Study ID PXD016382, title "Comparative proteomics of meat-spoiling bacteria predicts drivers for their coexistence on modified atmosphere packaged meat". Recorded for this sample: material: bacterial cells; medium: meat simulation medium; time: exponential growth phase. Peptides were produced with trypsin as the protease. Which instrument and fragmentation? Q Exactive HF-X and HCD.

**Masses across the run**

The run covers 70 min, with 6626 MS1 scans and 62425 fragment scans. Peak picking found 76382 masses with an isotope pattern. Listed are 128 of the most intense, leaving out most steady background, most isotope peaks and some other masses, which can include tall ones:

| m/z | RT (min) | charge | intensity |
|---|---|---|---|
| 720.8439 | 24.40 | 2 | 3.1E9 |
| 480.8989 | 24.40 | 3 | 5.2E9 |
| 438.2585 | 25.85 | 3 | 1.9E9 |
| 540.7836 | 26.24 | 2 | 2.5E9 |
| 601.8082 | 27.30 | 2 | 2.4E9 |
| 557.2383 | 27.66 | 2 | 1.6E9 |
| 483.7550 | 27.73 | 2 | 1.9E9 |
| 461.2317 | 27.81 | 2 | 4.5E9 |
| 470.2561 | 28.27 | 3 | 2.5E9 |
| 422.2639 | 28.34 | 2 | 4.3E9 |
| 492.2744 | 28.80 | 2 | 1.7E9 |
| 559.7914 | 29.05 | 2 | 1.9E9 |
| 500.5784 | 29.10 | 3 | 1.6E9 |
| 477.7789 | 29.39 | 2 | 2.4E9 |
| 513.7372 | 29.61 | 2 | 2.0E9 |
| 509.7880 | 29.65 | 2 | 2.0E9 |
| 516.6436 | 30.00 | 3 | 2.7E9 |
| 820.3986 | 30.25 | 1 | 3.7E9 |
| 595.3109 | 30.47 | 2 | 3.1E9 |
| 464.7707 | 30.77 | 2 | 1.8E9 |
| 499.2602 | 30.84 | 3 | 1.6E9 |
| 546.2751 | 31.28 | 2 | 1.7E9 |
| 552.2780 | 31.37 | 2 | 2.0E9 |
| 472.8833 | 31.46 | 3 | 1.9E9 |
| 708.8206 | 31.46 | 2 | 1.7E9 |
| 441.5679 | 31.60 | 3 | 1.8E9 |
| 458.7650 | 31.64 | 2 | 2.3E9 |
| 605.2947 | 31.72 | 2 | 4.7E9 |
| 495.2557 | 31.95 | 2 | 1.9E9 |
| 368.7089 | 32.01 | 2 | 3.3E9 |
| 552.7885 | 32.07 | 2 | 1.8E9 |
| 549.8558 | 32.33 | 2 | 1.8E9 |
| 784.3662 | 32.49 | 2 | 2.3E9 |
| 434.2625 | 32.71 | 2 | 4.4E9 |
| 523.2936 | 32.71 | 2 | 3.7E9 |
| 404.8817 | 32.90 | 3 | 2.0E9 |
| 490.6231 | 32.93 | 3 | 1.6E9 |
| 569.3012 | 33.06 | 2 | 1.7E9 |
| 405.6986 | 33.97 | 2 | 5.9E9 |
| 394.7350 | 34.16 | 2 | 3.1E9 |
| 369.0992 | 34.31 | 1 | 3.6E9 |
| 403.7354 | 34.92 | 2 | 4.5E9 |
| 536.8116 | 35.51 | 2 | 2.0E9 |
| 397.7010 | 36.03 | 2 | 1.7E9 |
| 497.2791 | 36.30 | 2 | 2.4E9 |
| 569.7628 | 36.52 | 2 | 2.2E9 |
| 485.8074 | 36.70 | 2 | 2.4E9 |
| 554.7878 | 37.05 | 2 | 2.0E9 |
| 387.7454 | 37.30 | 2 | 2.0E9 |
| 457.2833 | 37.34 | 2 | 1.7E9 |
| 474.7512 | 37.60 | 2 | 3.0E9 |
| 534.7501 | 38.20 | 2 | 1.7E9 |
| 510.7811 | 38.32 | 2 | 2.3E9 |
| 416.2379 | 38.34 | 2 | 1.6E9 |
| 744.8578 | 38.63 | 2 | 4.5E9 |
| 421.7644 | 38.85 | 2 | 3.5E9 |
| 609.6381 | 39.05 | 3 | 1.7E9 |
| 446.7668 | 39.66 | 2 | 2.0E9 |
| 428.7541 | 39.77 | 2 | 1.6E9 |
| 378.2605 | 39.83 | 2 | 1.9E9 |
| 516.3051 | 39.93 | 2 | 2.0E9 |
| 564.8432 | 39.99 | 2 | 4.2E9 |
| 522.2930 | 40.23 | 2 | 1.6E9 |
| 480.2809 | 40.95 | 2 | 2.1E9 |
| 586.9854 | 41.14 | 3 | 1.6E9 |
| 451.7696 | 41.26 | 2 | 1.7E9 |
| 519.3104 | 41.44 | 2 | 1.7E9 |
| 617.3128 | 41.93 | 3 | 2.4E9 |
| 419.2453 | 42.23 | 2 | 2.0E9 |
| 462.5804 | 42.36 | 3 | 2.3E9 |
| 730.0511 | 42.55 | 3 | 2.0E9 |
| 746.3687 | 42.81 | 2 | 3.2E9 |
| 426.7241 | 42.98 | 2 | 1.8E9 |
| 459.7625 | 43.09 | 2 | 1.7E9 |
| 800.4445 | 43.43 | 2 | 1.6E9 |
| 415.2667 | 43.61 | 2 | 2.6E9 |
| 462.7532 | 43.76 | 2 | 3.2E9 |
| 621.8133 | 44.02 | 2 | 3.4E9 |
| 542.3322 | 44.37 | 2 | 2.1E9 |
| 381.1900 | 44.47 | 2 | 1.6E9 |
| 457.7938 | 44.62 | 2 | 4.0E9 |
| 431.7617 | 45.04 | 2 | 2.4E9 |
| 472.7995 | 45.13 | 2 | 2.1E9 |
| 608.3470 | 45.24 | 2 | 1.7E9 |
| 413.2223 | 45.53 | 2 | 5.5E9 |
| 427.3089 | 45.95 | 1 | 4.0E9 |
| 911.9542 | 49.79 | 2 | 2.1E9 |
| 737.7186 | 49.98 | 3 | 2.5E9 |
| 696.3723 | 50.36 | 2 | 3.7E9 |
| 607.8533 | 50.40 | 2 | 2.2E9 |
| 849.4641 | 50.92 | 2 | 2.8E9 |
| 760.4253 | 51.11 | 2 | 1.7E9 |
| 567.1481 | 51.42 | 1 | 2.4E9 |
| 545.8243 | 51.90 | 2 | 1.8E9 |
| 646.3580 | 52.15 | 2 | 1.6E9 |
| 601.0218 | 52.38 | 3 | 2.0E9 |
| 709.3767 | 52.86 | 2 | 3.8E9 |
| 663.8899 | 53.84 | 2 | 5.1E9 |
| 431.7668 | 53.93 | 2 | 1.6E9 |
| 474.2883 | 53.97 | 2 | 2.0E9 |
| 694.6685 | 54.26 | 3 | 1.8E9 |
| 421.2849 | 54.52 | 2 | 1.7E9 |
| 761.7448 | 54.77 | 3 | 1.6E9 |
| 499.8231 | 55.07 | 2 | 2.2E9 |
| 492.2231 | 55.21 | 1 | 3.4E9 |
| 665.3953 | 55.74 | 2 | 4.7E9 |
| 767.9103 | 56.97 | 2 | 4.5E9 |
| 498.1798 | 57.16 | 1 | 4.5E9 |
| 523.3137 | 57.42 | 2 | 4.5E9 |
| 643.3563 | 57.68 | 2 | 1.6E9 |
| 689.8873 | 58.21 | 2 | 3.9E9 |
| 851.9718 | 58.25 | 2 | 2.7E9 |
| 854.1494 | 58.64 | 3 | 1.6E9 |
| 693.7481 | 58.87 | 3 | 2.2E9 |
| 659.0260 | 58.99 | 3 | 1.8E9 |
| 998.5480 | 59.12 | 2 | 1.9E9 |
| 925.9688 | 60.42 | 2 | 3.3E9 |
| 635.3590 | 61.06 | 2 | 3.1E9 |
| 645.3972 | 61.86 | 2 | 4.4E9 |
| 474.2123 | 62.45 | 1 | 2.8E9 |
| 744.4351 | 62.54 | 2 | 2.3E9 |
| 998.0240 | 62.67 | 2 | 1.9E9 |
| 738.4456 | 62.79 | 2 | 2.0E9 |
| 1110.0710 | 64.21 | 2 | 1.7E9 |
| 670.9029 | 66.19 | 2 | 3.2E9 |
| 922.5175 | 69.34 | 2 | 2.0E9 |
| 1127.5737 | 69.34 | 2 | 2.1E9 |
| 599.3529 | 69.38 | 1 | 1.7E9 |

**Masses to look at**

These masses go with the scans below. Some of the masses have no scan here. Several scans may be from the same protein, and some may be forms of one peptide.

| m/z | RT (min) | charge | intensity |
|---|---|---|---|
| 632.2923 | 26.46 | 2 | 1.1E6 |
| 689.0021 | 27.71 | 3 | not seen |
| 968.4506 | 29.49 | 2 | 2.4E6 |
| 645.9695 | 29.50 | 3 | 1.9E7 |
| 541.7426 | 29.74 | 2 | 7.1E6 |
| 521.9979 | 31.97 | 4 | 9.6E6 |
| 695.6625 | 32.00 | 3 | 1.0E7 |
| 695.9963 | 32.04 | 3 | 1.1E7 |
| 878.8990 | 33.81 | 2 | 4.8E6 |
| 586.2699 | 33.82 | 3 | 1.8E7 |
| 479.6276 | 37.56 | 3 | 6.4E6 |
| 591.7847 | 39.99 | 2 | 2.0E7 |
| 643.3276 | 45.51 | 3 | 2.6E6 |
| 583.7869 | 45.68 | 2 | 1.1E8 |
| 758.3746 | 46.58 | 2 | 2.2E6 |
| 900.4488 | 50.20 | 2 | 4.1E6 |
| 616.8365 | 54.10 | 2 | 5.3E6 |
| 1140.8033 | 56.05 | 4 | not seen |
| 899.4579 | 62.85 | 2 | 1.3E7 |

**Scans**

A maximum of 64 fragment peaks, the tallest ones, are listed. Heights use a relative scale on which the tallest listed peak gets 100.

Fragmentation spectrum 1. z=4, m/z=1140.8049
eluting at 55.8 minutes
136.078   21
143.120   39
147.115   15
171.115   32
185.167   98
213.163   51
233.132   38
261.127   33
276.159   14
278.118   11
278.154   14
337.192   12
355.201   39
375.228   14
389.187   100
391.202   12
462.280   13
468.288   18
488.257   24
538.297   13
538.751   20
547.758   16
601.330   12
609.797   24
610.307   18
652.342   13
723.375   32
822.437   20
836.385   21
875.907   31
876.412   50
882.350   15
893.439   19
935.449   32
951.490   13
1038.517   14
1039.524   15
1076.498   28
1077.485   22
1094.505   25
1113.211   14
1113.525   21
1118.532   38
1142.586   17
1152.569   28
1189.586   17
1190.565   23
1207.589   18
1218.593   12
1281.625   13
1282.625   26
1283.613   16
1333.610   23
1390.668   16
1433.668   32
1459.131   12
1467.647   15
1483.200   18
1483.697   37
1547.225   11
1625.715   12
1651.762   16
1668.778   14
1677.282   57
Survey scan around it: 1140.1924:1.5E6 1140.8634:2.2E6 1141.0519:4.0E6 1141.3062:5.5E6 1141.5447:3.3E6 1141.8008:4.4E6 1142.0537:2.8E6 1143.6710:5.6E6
Fragment matches: none
Interpretation: no confident match

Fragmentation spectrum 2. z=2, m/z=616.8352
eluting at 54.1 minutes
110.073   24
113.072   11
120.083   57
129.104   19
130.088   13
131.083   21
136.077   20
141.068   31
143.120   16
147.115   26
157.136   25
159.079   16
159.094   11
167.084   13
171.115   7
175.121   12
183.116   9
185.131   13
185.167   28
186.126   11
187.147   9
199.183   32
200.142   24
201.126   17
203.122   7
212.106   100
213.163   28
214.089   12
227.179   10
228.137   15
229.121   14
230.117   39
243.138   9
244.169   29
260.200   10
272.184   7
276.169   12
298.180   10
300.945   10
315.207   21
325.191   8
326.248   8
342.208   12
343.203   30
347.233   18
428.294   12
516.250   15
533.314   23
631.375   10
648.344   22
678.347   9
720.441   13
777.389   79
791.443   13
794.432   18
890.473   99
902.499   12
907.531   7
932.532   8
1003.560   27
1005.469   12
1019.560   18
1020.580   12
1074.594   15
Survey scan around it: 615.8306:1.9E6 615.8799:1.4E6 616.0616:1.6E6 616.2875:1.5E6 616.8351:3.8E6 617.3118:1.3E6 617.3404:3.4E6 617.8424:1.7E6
Fragment matches:
* 212.106 = b3-H2O
* 890.473 = y7
* 777.389 = y6
* 230.117 = b3
* 199.183 = int. LI-CO
* 141.068 = b2-H2O
* 343.203 = b4
* 1003.560 = y8
* 147.115 = y1
* 157.136 = int. AL-CO
* 533.314 = y4
* 648.344 = y5
* 131.083 = a2
* 315.207 = a4
* 129.104 = y1-H2O
* 347.233 = y3
* 201.126 = int. SL
* 159.079 = b2
* 1074.594 = y9
* 185.131 = int. AL
* 130.088 = y1-NH3
* 159.094 = immonium W
* 227.179 = int. LI
* 260.200 = y2
* 183.116 = int. SL-H2O
* 243.138 = int. IE
* 325.191 = b4-H2O
Interpretation: GTALIEDWSLK
Conf.: 0.90
From: Gfo/Idh/MocA family oxidoreductase (RAK27_01705, A0AAW9JLF0)

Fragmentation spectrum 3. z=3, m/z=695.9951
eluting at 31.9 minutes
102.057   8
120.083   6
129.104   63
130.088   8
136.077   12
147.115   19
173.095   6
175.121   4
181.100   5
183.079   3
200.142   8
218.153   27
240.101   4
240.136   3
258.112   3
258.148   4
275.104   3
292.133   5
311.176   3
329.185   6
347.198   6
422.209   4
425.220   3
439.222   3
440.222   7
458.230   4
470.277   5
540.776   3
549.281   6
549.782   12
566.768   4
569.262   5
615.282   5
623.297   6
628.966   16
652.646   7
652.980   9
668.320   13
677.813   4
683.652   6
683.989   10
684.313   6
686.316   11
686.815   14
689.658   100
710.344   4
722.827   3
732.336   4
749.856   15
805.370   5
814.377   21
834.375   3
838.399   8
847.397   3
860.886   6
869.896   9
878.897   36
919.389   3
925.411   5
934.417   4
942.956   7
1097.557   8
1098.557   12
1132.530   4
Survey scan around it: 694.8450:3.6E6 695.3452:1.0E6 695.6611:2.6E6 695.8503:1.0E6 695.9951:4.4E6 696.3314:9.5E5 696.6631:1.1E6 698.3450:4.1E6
Fragment matches:
* 689.658 = precursor-H2O 3+
* 129.104 = y1-H2O
* 878.897 = y15 2+
* 218.153 = y2
* 814.377 = y14 2+
* 147.115 = y1
* 628.966 = y16 3+
* 749.856 = y13 2+
* 668.320 = y12 2+
* 136.077 = immonium Y
* 652.980 = y17 3+ 13C
* 869.896 = b15 2+
* 838.399 = y8
* 130.088 = y1-NH3
* 200.142 = y2-H2O
* 102.057 = a1
* 440.222 = b4-H2O
* 652.646 = y17 3+
* 942.956 = y16 2+
* 860.886 = b15-H2O 2+
* 173.095 = a2
* 120.083 = immonium F
* 347.198 = y3
* 329.185 = b3
* 805.370 = b14 2+
* 569.262 = b5-H2O
* 925.411 = b16-H2O 2+
* 615.282 = b10-H2O 2+
* 1132.530 = b9
* 258.148 = int. KE
* 732.336 = b6-H2O
* 710.344 = y6
* 566.768 = b9 2+
* 458.230 = b4
* 934.417 = b16 2+
* 311.176 = b3-H2O
* 847.397 = b7
* 183.079 = b2-H2O
* 722.827 = b13-H2O 2+
* 240.136 = int. KE-H2O
Interpretation: EAKEEYPREDGASFEEAK via the M+1 peak
Conf.: 0.99
From: ATP-dependent zinc metalloprotease FtsH (ftsH, A0AAW9K6C1)

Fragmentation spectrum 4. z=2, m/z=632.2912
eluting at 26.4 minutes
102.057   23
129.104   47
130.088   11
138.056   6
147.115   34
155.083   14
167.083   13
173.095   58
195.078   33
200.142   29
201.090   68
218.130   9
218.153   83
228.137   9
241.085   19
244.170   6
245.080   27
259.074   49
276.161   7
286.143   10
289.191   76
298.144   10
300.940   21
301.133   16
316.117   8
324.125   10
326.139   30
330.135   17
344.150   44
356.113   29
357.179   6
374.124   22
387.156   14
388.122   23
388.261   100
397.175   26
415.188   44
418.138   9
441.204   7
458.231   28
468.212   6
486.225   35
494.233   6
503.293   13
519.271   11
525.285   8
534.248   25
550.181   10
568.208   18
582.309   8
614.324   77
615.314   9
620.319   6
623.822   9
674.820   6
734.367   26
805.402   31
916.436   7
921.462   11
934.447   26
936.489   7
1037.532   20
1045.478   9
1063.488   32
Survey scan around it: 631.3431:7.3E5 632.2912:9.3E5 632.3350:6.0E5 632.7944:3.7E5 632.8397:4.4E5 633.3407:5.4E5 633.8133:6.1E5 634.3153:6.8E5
Fragment matches:
* 201.090 = b2
* 173.095 = a2
* 129.104 = y1-H2O
* 147.115 = y1
* 1063.488 = y9
* 805.402 = y7
* 734.367 = y6
* 934.447 = y8
* 534.248 = y4
* 102.057 = immonium E
* 330.135 = b3
* 130.088 = y1-NH3
* 1045.478 = y9-H2O
* 615.314 = y5-H2O
* 916.436 = y8-H2O
* 276.161 = y2
Interpretation: AEEEATVEEEK
Conf.: 0.99
From: ATP-dependent zinc metalloprotease FtsH (ftsH, A0AAW9K6C1)

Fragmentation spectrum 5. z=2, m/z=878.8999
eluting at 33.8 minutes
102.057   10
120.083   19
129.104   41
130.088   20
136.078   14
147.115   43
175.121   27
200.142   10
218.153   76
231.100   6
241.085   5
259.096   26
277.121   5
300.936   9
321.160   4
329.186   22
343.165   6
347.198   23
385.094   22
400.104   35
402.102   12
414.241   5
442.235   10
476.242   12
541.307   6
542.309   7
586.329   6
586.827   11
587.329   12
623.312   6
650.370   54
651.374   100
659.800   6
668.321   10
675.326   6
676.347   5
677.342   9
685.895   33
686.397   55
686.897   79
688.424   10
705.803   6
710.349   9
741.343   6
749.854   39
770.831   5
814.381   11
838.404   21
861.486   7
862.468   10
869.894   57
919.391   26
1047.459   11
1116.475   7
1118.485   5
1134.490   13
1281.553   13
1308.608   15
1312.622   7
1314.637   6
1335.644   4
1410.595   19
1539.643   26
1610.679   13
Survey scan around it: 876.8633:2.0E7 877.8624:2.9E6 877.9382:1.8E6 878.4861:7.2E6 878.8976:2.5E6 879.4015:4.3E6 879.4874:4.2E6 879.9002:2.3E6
Fragment matches:
* 218.153 = y2
* 869.894 = precursor-H2O 2+
* 147.115 = y1
* 129.104 = y1-H2O
* 749.854 = y13 2+
* 259.096 = b2
* 919.391 = b7
* 1539.643 = b13
* 347.198 = y3
* 329.186 = y3-H2O
* 838.404 = y8
* 130.088 = y1-NH3
* 120.083 = immonium F
* 1410.595 = b12
* 136.078 = immonium Y
* 1610.679 = b14
* 1134.490 = b10
* 1281.553 = b11
* 476.242 = y4
* 814.381 = y14 2+
* 1047.459 = b9
* 200.142 = y2-H2O
* 668.321 = y12 2+
* 102.057 = a1
* 710.349 = y6
* 1116.475 = b10-H2O
* 705.803 = b12 2+
* 741.343 = y13-NH3 2+
* 231.100 = a2
* 623.312 = y5
* 241.085 = b2-H2O
* 277.121 = int. FE
* 1335.644 = y12
Interpretation: EEYPREDGASFEEAK
Conf.: 0.99
From: ATP-dependent zinc metalloprotease FtsH (ftsH, A0AAW9K6C1)

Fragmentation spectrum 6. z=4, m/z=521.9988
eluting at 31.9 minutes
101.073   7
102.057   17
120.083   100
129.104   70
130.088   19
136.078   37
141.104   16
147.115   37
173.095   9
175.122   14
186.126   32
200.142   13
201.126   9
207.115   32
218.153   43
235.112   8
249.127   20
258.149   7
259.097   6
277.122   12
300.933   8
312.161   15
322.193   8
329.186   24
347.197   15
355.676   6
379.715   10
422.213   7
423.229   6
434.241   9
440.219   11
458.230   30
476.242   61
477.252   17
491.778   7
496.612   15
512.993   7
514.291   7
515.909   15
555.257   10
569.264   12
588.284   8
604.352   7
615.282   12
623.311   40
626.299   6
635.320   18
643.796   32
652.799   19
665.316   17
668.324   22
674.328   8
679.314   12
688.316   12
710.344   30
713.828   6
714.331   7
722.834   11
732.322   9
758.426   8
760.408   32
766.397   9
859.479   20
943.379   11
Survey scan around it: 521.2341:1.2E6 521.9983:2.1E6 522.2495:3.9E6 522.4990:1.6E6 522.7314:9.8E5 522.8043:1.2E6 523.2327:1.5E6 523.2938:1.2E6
Relative to scan 5, this peptide measures about 328.18 Da heavier. The peaks in common include scan 5's y1, y2, y3, y4, y5, y6 and y12 2+.
Fragment matches:
* 120.083 = immonium F
* 129.104 = y1-H2O
* 476.242 = y4
* 218.153 = y2
* 623.311 = y5
* 147.115 = y1
* 136.078 = immonium Y
* 643.796 = b11-H2O 2+
* 207.115 = int. SF-CO
* 710.344 = y6
* 458.230 = b4
* 329.186 = b3
* 668.324 = y12 2+
* 249.127 = int. FE-CO
* 130.088 = y1-NH3
* 652.799 = b11 2+
* 102.057 = a1
* 347.197 = y3
* 312.161 = y5 2+
* 200.142 = y2-H2O
* 569.264 = b5-H2O
* 277.122 = int. FE
* 615.282 = b10-H2O 2+
* 688.316 = b12 2+
* 679.314 = b12-H2O 2+
* 440.219 = b4-H2O
* 722.834 = b13-H2O 2+
* 555.257 = int. PREDG
* 173.095 = a2
* 201.126 = y2-NH3
* 235.112 = int. SF
* 258.149 = int. KE
* 626.299 = int. PREDGA
* 259.097 = int. EE
* 355.676 = y6 2+
Interpretation: EAKEEYPREDGASFEEAK
Conf.: 0.99
From: ATP-dependent zinc metalloprotease FtsH (ftsH, A0AAW9K6C1)

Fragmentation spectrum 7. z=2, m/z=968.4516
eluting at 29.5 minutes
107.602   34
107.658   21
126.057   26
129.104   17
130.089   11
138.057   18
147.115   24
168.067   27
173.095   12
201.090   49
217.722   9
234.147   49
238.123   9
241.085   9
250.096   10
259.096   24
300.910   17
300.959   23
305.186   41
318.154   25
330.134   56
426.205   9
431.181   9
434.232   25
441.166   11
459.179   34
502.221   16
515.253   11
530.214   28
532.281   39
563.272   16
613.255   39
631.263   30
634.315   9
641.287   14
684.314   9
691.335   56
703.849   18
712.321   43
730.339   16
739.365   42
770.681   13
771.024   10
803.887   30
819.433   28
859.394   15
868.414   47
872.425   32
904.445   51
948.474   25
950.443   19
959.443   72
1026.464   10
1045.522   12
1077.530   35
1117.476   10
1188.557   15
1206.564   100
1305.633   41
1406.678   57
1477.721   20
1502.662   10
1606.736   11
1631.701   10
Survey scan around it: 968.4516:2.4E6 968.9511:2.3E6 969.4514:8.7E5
Against scan 4, this peptide measures about 672.32 Da heavier. Recurring here: scan 4's b2, b3 and y1. Shifted by that mass: scan 4's y2 to 948.474 (y9 here), y4 to 1206.564 (y11 here), y6 to 1406.678 (y13 here), y7 to 1477.721 (y14 here).
Fragment matches:
* 1206.564 = y11
* 959.443 = precursor-H2O 2+
* 1406.678 = y13
* 330.134 = b3
* 691.335 = y7
* 201.090 = b2
* 234.147 = y2
* 868.414 = y16 2+
* 712.321 = b7-H2O
* 739.365 = y14 2+
* 305.186 = y3
* 1305.633 = y12
* 613.255 = b6-H2O
* 1077.530 = y10
* 459.179 = b4
* 631.263 = b6
* 803.887 = y15 2+
* 819.433 = y8
* 530.214 = b5
* 434.232 = y4
* 948.474 = y9
* 147.115 = y1
* 259.096 = int. EE
* 1477.721 = y14
* 703.849 = y13 2+
* 129.104 = y1-H2O
* 730.339 = b7
* 563.272 = y5
* 502.221 = a5
* 859.394 = y16-H2O 2+
* 1188.557 = y11-H2O
* 173.095 = a2
* 441.166 = b4-H2O
* 130.089 = y1-NH3
* 1502.662 = b14
* 1117.476 = b10
* 1631.701 = b15
* 241.085 = int. EE-H2O
* 634.315 = y6
* 431.181 = a4
Interpretation: AEEEATVEEEKGAEEASK
Conf.: 0.99
From: ATP-dependent zinc metalloprotease FtsH (ftsH, A0AAW9K6C1)

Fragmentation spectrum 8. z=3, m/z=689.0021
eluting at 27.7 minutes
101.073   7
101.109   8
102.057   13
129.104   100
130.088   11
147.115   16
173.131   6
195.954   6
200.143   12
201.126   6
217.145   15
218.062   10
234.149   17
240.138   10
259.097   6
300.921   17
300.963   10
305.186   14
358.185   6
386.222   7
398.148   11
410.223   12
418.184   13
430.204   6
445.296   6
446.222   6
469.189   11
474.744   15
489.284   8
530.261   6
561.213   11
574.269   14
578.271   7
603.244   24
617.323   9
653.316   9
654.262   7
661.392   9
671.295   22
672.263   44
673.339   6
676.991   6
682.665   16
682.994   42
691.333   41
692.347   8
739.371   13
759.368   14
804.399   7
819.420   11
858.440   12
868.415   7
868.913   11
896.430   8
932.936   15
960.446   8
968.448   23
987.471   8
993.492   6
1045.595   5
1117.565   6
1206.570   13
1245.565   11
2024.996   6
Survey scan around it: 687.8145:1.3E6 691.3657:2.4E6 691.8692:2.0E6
Fragment matches:
* 129.104 = y1-H2O
* 682.994 = precursor-NH3 3+
* 691.333 = y7
* 968.448 = y18 2+
* 234.149 = y2
* 147.115 = y1
* 682.665 = precursor-H2O 3+
* 474.744 = y9 2+
* 932.936 = y17 2+
* 759.368 = b7
* 305.186 = y3
* 739.371 = y14 2+
* 102.057 = immonium E
* 1206.570 = y11
* 200.143 = b2
* 410.223 = y8 2+
* 858.440 = b8
* 1245.565 = b11
* 868.913 = y16 2+ 13C
* 819.420 = y8
* 130.088 = y1-NH3
* 653.316 = y12 2+
* 101.109 = a1
* 987.471 = b9
* 868.415 = y16 2+
* 530.261 = y10-H2O 2+
Interpretation: KAEEEATVEEEKGAEEASK via the M+1 peak
Conf.: 0.99
From: ATP-dependent zinc metalloprotease FtsH (ftsH, A0AAW9K6C1)

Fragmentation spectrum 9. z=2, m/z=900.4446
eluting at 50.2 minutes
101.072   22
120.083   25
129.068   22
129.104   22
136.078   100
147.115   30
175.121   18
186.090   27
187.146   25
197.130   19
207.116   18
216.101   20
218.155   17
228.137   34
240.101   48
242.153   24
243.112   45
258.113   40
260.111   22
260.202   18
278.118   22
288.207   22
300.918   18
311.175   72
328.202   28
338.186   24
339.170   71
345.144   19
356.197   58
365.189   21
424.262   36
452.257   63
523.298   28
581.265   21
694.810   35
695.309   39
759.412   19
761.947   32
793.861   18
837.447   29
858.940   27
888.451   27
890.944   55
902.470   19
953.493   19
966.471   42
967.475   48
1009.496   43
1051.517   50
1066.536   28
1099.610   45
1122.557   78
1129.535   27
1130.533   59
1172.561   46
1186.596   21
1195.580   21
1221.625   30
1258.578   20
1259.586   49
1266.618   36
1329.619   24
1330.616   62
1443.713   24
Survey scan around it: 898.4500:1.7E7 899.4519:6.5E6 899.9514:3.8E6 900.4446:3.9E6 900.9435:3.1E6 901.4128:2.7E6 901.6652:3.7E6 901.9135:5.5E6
Fragment matches:
* 136.078 = immonium Y
* 1122.557 = y9
* 1051.517 = y8
* 1221.625 = y10
* 888.451 = y7
* 101.072 = immonium Q
* 759.412 = y6
* 175.121 = y1
* 207.116 = a2
Interpretation: AYSEQVAYEIDQEVR
Conf.: 0.90
From: ATP-dependent zinc metalloprotease FtsH (ftsH, A0AAW9K6C1)
Probable second peptide in the scan: QGGLLAEYGTNLTDM(ox)AK (2+), giving y1 147.115, b2 186.090, y2 218.155, b3 243.112, b4 356.197, y3 365.189, y5 581.265, y9 966.471, y10 1129.535, y11 1258.578, y12 1329.619

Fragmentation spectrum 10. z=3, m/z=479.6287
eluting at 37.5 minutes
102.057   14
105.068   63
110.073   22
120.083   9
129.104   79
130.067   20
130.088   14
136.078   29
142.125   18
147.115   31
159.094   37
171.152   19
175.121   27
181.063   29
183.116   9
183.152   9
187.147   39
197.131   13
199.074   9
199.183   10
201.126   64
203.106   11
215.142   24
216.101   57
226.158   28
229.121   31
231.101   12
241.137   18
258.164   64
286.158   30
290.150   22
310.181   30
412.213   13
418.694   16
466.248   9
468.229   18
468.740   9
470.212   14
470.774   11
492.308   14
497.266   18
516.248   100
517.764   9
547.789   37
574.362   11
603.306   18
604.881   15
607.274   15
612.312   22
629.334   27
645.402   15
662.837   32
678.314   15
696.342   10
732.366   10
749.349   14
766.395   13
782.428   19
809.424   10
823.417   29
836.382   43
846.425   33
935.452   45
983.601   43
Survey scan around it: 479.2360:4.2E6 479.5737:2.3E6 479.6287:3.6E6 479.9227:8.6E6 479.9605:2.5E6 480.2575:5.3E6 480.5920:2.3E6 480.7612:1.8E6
Fragment matches:
* 129.104 = y1-H2O
* 201.126 = a2
* 983.601 = y10
* 147.115 = y1
* 229.121 = b2
* 604.881 = y12 2+
* 645.402 = y7
* 130.088 = y1-NH3
* 492.308 = y10 2+
* 102.057 = immonium E
* 574.362 = y6
Interpretation: VEPKPIQAGVGLTK
Conf.: 0.90
From: Gfo/Idh/MocA family oxidoreductase (RAK27_01705, A0AAW9JLF0)
Probable second peptide in the scan: ITETGLGHIPEDR (3+), giving y1 175.121, b2 215.142, y2 290.150, y4 516.248, y5 629.334, y6 766.395, b8 809.424, y7 823.417

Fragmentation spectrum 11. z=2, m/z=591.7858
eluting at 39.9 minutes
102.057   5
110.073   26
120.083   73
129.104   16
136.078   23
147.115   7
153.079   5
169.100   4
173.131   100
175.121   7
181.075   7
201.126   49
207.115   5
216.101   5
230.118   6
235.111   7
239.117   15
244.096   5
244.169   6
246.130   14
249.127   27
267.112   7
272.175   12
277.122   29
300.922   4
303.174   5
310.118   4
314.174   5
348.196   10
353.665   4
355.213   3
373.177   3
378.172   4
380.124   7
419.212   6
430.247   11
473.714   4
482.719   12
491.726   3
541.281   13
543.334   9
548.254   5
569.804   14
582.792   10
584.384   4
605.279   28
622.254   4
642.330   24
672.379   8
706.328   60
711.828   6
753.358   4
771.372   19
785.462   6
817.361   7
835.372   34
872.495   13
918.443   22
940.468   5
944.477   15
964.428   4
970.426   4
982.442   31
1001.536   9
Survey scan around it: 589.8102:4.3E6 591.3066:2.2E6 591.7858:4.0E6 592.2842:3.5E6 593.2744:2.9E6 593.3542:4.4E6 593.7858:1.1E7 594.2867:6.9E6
Fragment matches:
* 173.131 = a2
* 120.083 = immonium F
* 706.328 = y6
* 201.126 = b2
* 835.372 = y7
* 982.442 = y8
* 277.122 = int. FE
* 605.279 = y5
* 249.127 = int. FE-CO
* 642.330 = y6-CH4SO
* 918.443 = y8-CH4SO
* 771.372 = y7-CH4SO
* 541.281 = y5-CH4SO
* 482.719 = y8-H2O 2+
* 272.175 = y2
* 348.196 = b3
* 817.361 = y7-H2O
* 175.121 = y1
* 419.212 = y3
* 102.057 = immonium E
* 548.254 = y4
* 378.172 = int. FET
* 964.428 = y8-H2O
* 353.665 = y6 2+
* 355.213 = y3-CH4SO
* 491.726 = y8 2+
Interpretation: SLFETGEM(ox)PR
Conf.: 0.99
From: ATP-dependent zinc metalloprotease FtsH (ftsH, A0AAW9K6C1)

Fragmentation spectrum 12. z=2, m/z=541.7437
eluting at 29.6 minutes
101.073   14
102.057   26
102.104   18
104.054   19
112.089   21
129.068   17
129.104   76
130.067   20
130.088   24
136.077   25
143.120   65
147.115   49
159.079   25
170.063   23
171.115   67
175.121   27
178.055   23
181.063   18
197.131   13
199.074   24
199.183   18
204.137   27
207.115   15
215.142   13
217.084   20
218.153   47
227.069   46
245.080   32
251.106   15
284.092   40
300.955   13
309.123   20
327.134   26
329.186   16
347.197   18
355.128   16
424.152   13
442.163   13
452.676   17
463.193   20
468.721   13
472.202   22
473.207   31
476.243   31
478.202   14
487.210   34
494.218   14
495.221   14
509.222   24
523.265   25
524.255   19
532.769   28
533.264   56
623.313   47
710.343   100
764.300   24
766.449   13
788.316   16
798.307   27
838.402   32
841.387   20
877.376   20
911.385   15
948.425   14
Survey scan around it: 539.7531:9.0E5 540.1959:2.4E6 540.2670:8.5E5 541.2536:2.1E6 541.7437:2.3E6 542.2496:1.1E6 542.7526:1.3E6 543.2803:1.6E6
Against scan 5, the neutral mass is about 674.31 Da lighter. The peaks in common include scan 5's y1, y2, y3, y4, y5, y6 and y8. Shifted by that mass: scan 5's b7 to 245.080 (b2 here).
Fragment matches:
* 710.343 = y6
* 129.104 = y1-H2O
* 147.115 = y1
* 218.153 = y2
* 623.313 = y5
* 227.069 = b2-H2O
* 284.092 = b3-H2O
* 245.080 = b2
* 838.402 = y8
* 476.243 = y4
* 102.057 = a1
* 130.088 = y1-NH3
* 217.084 = a2
* 347.197 = y3
* 329.186 = y3-H2O
* 355.128 = b4-H2O
* 442.163 = b5-H2O
Interpretation: EDGASFEEAK
Conf.: 0.99
From: ATP-dependent zinc metalloprotease FtsH (ftsH, A0AAW9K6C1)

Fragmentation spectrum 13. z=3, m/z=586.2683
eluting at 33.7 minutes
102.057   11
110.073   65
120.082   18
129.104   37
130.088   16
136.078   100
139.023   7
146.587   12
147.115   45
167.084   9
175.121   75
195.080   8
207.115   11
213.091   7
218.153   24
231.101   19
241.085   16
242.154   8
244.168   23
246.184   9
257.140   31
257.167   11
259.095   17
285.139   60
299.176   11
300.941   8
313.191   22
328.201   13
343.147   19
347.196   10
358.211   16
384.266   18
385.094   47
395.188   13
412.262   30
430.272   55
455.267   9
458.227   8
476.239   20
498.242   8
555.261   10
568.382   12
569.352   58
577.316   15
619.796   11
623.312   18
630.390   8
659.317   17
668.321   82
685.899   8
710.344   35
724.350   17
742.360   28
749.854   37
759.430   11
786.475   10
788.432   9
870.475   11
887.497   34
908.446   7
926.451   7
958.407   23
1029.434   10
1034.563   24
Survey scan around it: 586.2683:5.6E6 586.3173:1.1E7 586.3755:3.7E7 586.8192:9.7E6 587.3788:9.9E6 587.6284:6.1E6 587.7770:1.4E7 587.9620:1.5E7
The same neutral mass as scan 5, at another charge and at about the same time. The peaks in common include scan 5's y1, y2, y3, y4, y5, y6, y12 2+ and y13 2+.
Fragment matches:
* 136.078 = immonium Y
* 668.321 = y12 2+
* 147.115 = y1
* 129.104 = y1-H2O
* 749.854 = y13 2+
* 710.344 = y6
* 218.153 = y2
* 958.407 = b8-H2O
* 476.239 = y4
* 231.101 = a2
* 623.312 = y5
* 120.082 = immonium F
* 259.095 = b2
* 659.317 = y12-H2O 2+
* 130.088 = y1-NH3
* 241.085 = b2-H2O
* 619.796 = y11 2+
* 102.057 = a1
* 1029.434 = b9-H2O
* 555.261 = int. PREDG
* 347.196 = y3
* 458.227 = y4-H2O
Interpretation: EEYPREDGASFEEAK
Conf.: 0.99
From: ATP-dependent zinc metalloprotease FtsH (ftsH, A0AAW9K6C1)

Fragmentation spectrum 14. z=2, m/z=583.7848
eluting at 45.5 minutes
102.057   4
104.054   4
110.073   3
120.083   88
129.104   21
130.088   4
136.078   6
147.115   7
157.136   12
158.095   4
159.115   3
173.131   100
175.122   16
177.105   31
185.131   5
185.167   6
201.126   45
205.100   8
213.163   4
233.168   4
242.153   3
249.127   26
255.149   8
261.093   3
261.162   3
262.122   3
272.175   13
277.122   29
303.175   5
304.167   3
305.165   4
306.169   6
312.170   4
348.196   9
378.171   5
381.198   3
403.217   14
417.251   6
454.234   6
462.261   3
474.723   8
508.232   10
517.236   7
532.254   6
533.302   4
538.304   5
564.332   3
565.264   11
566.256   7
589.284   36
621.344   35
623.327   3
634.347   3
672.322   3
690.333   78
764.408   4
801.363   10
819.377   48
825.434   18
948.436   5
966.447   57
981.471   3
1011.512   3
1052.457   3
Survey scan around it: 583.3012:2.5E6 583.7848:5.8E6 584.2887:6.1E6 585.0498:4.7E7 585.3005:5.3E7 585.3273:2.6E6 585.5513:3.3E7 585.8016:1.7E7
Compared with scan 11, this peptide measures about 16.00 Da lighter. Recurring here: scan 11's b2, b3, y1 and y2. Shifted by that mass: that scan's y3 to 403.217, y5 to 589.284, y6 to 690.333, y7 to 819.377, y8 to 966.447.
Fragment matches:
* 173.131 = a2
* 120.083 = immonium F
* 690.333 = y6
* 966.447 = y8
* 819.377 = y7
* 201.126 = b2
* 589.284 = y5
* 277.122 = int. FE
* 249.127 = int. FE-CO
* 175.122 = y1
* 403.217 = y3
* 272.175 = y2
* 801.363 = y7-H2O
* 348.196 = b3
* 255.149 = y2-NH3
* 474.723 = y8-H2O 2+
* 948.436 = y8-H2O
* 378.171 = int. FET
* 233.168 = int. LF-CO
* 102.057 = immonium E
* 104.054 = immonium M
* 158.095 = y1-NH3
* 672.322 = y6-H2O
* 261.093 = int. EM
* 261.162 = int. LF
Interpretation: SLFETGEMPR
Conf.: 0.99
From: ATP-dependent zinc metalloprotease FtsH (ftsH, A0AAW9K6C1)

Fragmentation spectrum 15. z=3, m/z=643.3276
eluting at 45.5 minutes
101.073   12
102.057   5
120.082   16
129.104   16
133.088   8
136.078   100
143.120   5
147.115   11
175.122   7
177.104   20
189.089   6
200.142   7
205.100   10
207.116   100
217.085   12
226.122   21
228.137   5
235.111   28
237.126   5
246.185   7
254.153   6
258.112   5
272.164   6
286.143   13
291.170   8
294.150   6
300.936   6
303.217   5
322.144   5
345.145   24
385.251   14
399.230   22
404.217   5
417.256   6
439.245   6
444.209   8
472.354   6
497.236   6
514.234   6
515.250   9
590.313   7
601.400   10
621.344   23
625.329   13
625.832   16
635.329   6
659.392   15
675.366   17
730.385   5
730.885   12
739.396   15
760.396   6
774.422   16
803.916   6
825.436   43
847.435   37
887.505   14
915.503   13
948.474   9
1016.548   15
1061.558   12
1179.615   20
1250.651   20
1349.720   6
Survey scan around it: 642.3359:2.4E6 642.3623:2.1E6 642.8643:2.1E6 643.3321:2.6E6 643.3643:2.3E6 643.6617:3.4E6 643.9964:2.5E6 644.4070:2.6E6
Relative to scan 9, this peptide measures about 128.09 Da heavier. Shifted by that mass: that scan's y6 to 887.505 (y7 here), y7 to 1016.548 (y8 here), y8 to 1179.615 (y9 here), y9 to 1250.651 (y10 here), y10 to 1349.720 (y11 here).
Fragment matches:
* 207.116 = a2
* 136.078 = immonium Y
* 847.435 = y14 2+
* 235.111 = b2
* 345.145 = int. SEQ
* 1250.651 = y10
* 1179.615 = y9
* 675.366 = y11 2+
* 625.832 = y10 2+
* 129.104 = y1-H2O
* 774.422 = y6
* 739.396 = y12 2+
* 1016.548 = y8
* 659.392 = y5
* 887.505 = y7
* 101.073 = immonium Q
* 217.085 = int. SE
* 730.885 = y12-NH3 2+
* 147.115 = y1
* 590.313 = y9 2+
* 200.142 = int. QV-CO
* 803.916 = y13 2+
* 294.150 = a3
* 1349.720 = y11
* 189.089 = int. SE-CO
* 228.137 = int. QV
* 258.112 = int. EQ
* 102.057 = immonium E
* 303.217 = y2
* 730.385 = y12-H2O 2+
* 322.144 = b3
Interpretation: AYSEQVAYEIDQEVRK
Conf.: 0.99
From: ATP-dependent zinc metalloprotease FtsH (ftsH, A0AAW9K6C1)

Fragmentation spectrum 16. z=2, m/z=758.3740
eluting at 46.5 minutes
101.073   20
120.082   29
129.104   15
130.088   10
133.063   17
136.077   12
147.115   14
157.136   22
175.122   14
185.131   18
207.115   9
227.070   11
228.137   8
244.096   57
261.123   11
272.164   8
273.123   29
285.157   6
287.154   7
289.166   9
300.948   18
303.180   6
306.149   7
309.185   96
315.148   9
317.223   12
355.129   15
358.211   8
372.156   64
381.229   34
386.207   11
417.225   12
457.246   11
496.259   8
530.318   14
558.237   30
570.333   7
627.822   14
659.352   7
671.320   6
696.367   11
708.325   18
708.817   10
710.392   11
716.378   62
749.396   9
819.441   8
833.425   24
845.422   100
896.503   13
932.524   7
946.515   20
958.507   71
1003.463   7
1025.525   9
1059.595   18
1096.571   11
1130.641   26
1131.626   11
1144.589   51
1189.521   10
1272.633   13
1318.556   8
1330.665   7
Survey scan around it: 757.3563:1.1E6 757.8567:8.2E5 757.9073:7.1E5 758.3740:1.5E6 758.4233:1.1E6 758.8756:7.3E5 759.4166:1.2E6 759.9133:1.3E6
Fragment matches:
* 845.422 = y7
* 958.507 = y8
* 372.156 = b3
* 716.378 = y6
* 244.096 = b2
* 1144.589 = y9
* 558.237 = b4
* 101.073 = immonium Q
* 355.129 = b3-NH3
* 175.122 = y1
* 627.822 = y10-H2O 2+
* 417.225 = y3
* 227.070 = b2-NH3
* 315.148 = int. QW
* 228.137 = int. LN
* 659.352 = y5
* 287.154 = int. QW-CO
* 671.320 = b5
* 303.180 = y2
Interpretation: DQQWIEGELNQR
Conf.: 0.99
From: DUF421 domain-containing protein (RAK27_11055, A0AAW9JUG6)
Probable second peptide in the scan: SANIALIHYTDGIK (2+), giving y1 147.115, b3 273.123, y3 317.223, b4 386.207, b5 457.246, b6 570.333, y6 696.367, y7 833.425, y8 946.515, y9 1059.595, y10 1130.641

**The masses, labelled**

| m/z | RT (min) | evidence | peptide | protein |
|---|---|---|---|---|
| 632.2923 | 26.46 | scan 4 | AEEEATVEEEK | ftsH |
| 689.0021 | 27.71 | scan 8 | KAEEEATVEEEKGAEEASK via the M+1 peak | ftsH |
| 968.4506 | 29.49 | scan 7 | AEEEATVEEEKGAEEASK | ftsH |
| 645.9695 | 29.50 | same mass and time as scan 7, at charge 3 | AEEEATVEEEKGAEEASK | ftsH |
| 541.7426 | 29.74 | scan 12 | EDGASFEEAK | ftsH |
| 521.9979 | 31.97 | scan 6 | EAKEEYPREDGASFEEAK | ftsH |
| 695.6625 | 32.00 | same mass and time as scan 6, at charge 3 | EAKEEYPREDGASFEEAK | ftsH |
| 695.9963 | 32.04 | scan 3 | EAKEEYPREDGASFEEAK via the M+1 peak | ftsH |
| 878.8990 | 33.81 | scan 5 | EEYPREDGASFEEAK | ftsH |
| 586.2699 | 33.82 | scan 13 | EEYPREDGASFEEAK | ftsH |
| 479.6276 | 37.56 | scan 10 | VEPKPIQAGVGLTK | Gfo/Idh/MocA family oxidoreductase (A0AAW9JLF0) |
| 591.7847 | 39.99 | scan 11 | SLFETGEM(ox)PR | ftsH |
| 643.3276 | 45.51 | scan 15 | AYSEQVAYEIDQEVRK | ftsH |
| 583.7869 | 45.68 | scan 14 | SLFETGEMPR | ftsH |
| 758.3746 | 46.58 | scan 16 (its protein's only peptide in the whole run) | DQQWIEGELNQR | DUF421 domain-containing protein (A0AAW9JUG6) (rests on one peptide) |
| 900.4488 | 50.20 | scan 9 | AYSEQVAYEIDQEVR | ftsH |
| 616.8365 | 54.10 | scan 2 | GTALIEDWSLK | Gfo/Idh/MocA family oxidoreductase (A0AAW9JLF0) |
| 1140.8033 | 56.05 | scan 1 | unassigned | - |
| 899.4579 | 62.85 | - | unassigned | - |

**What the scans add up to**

- Scans 2 and 10: 2 peptides of Gfo/Idh/MocA family oxidoreductase (RAK27_01705, A0AAW9JLF0). These scans cover residues 246-256 and 269-282 of its 358 residues.
- Scans 3, 4, 5, 6, 7, 8, 9, 11, 12, 13, 14 and 15: 9 peptides of ATP-dependent zinc metalloprotease FtsH (ftsH, A0AAW9K6C1). These scans cover residues 573-588, 628-637, 640-657 and 680-698 of its 711 residues.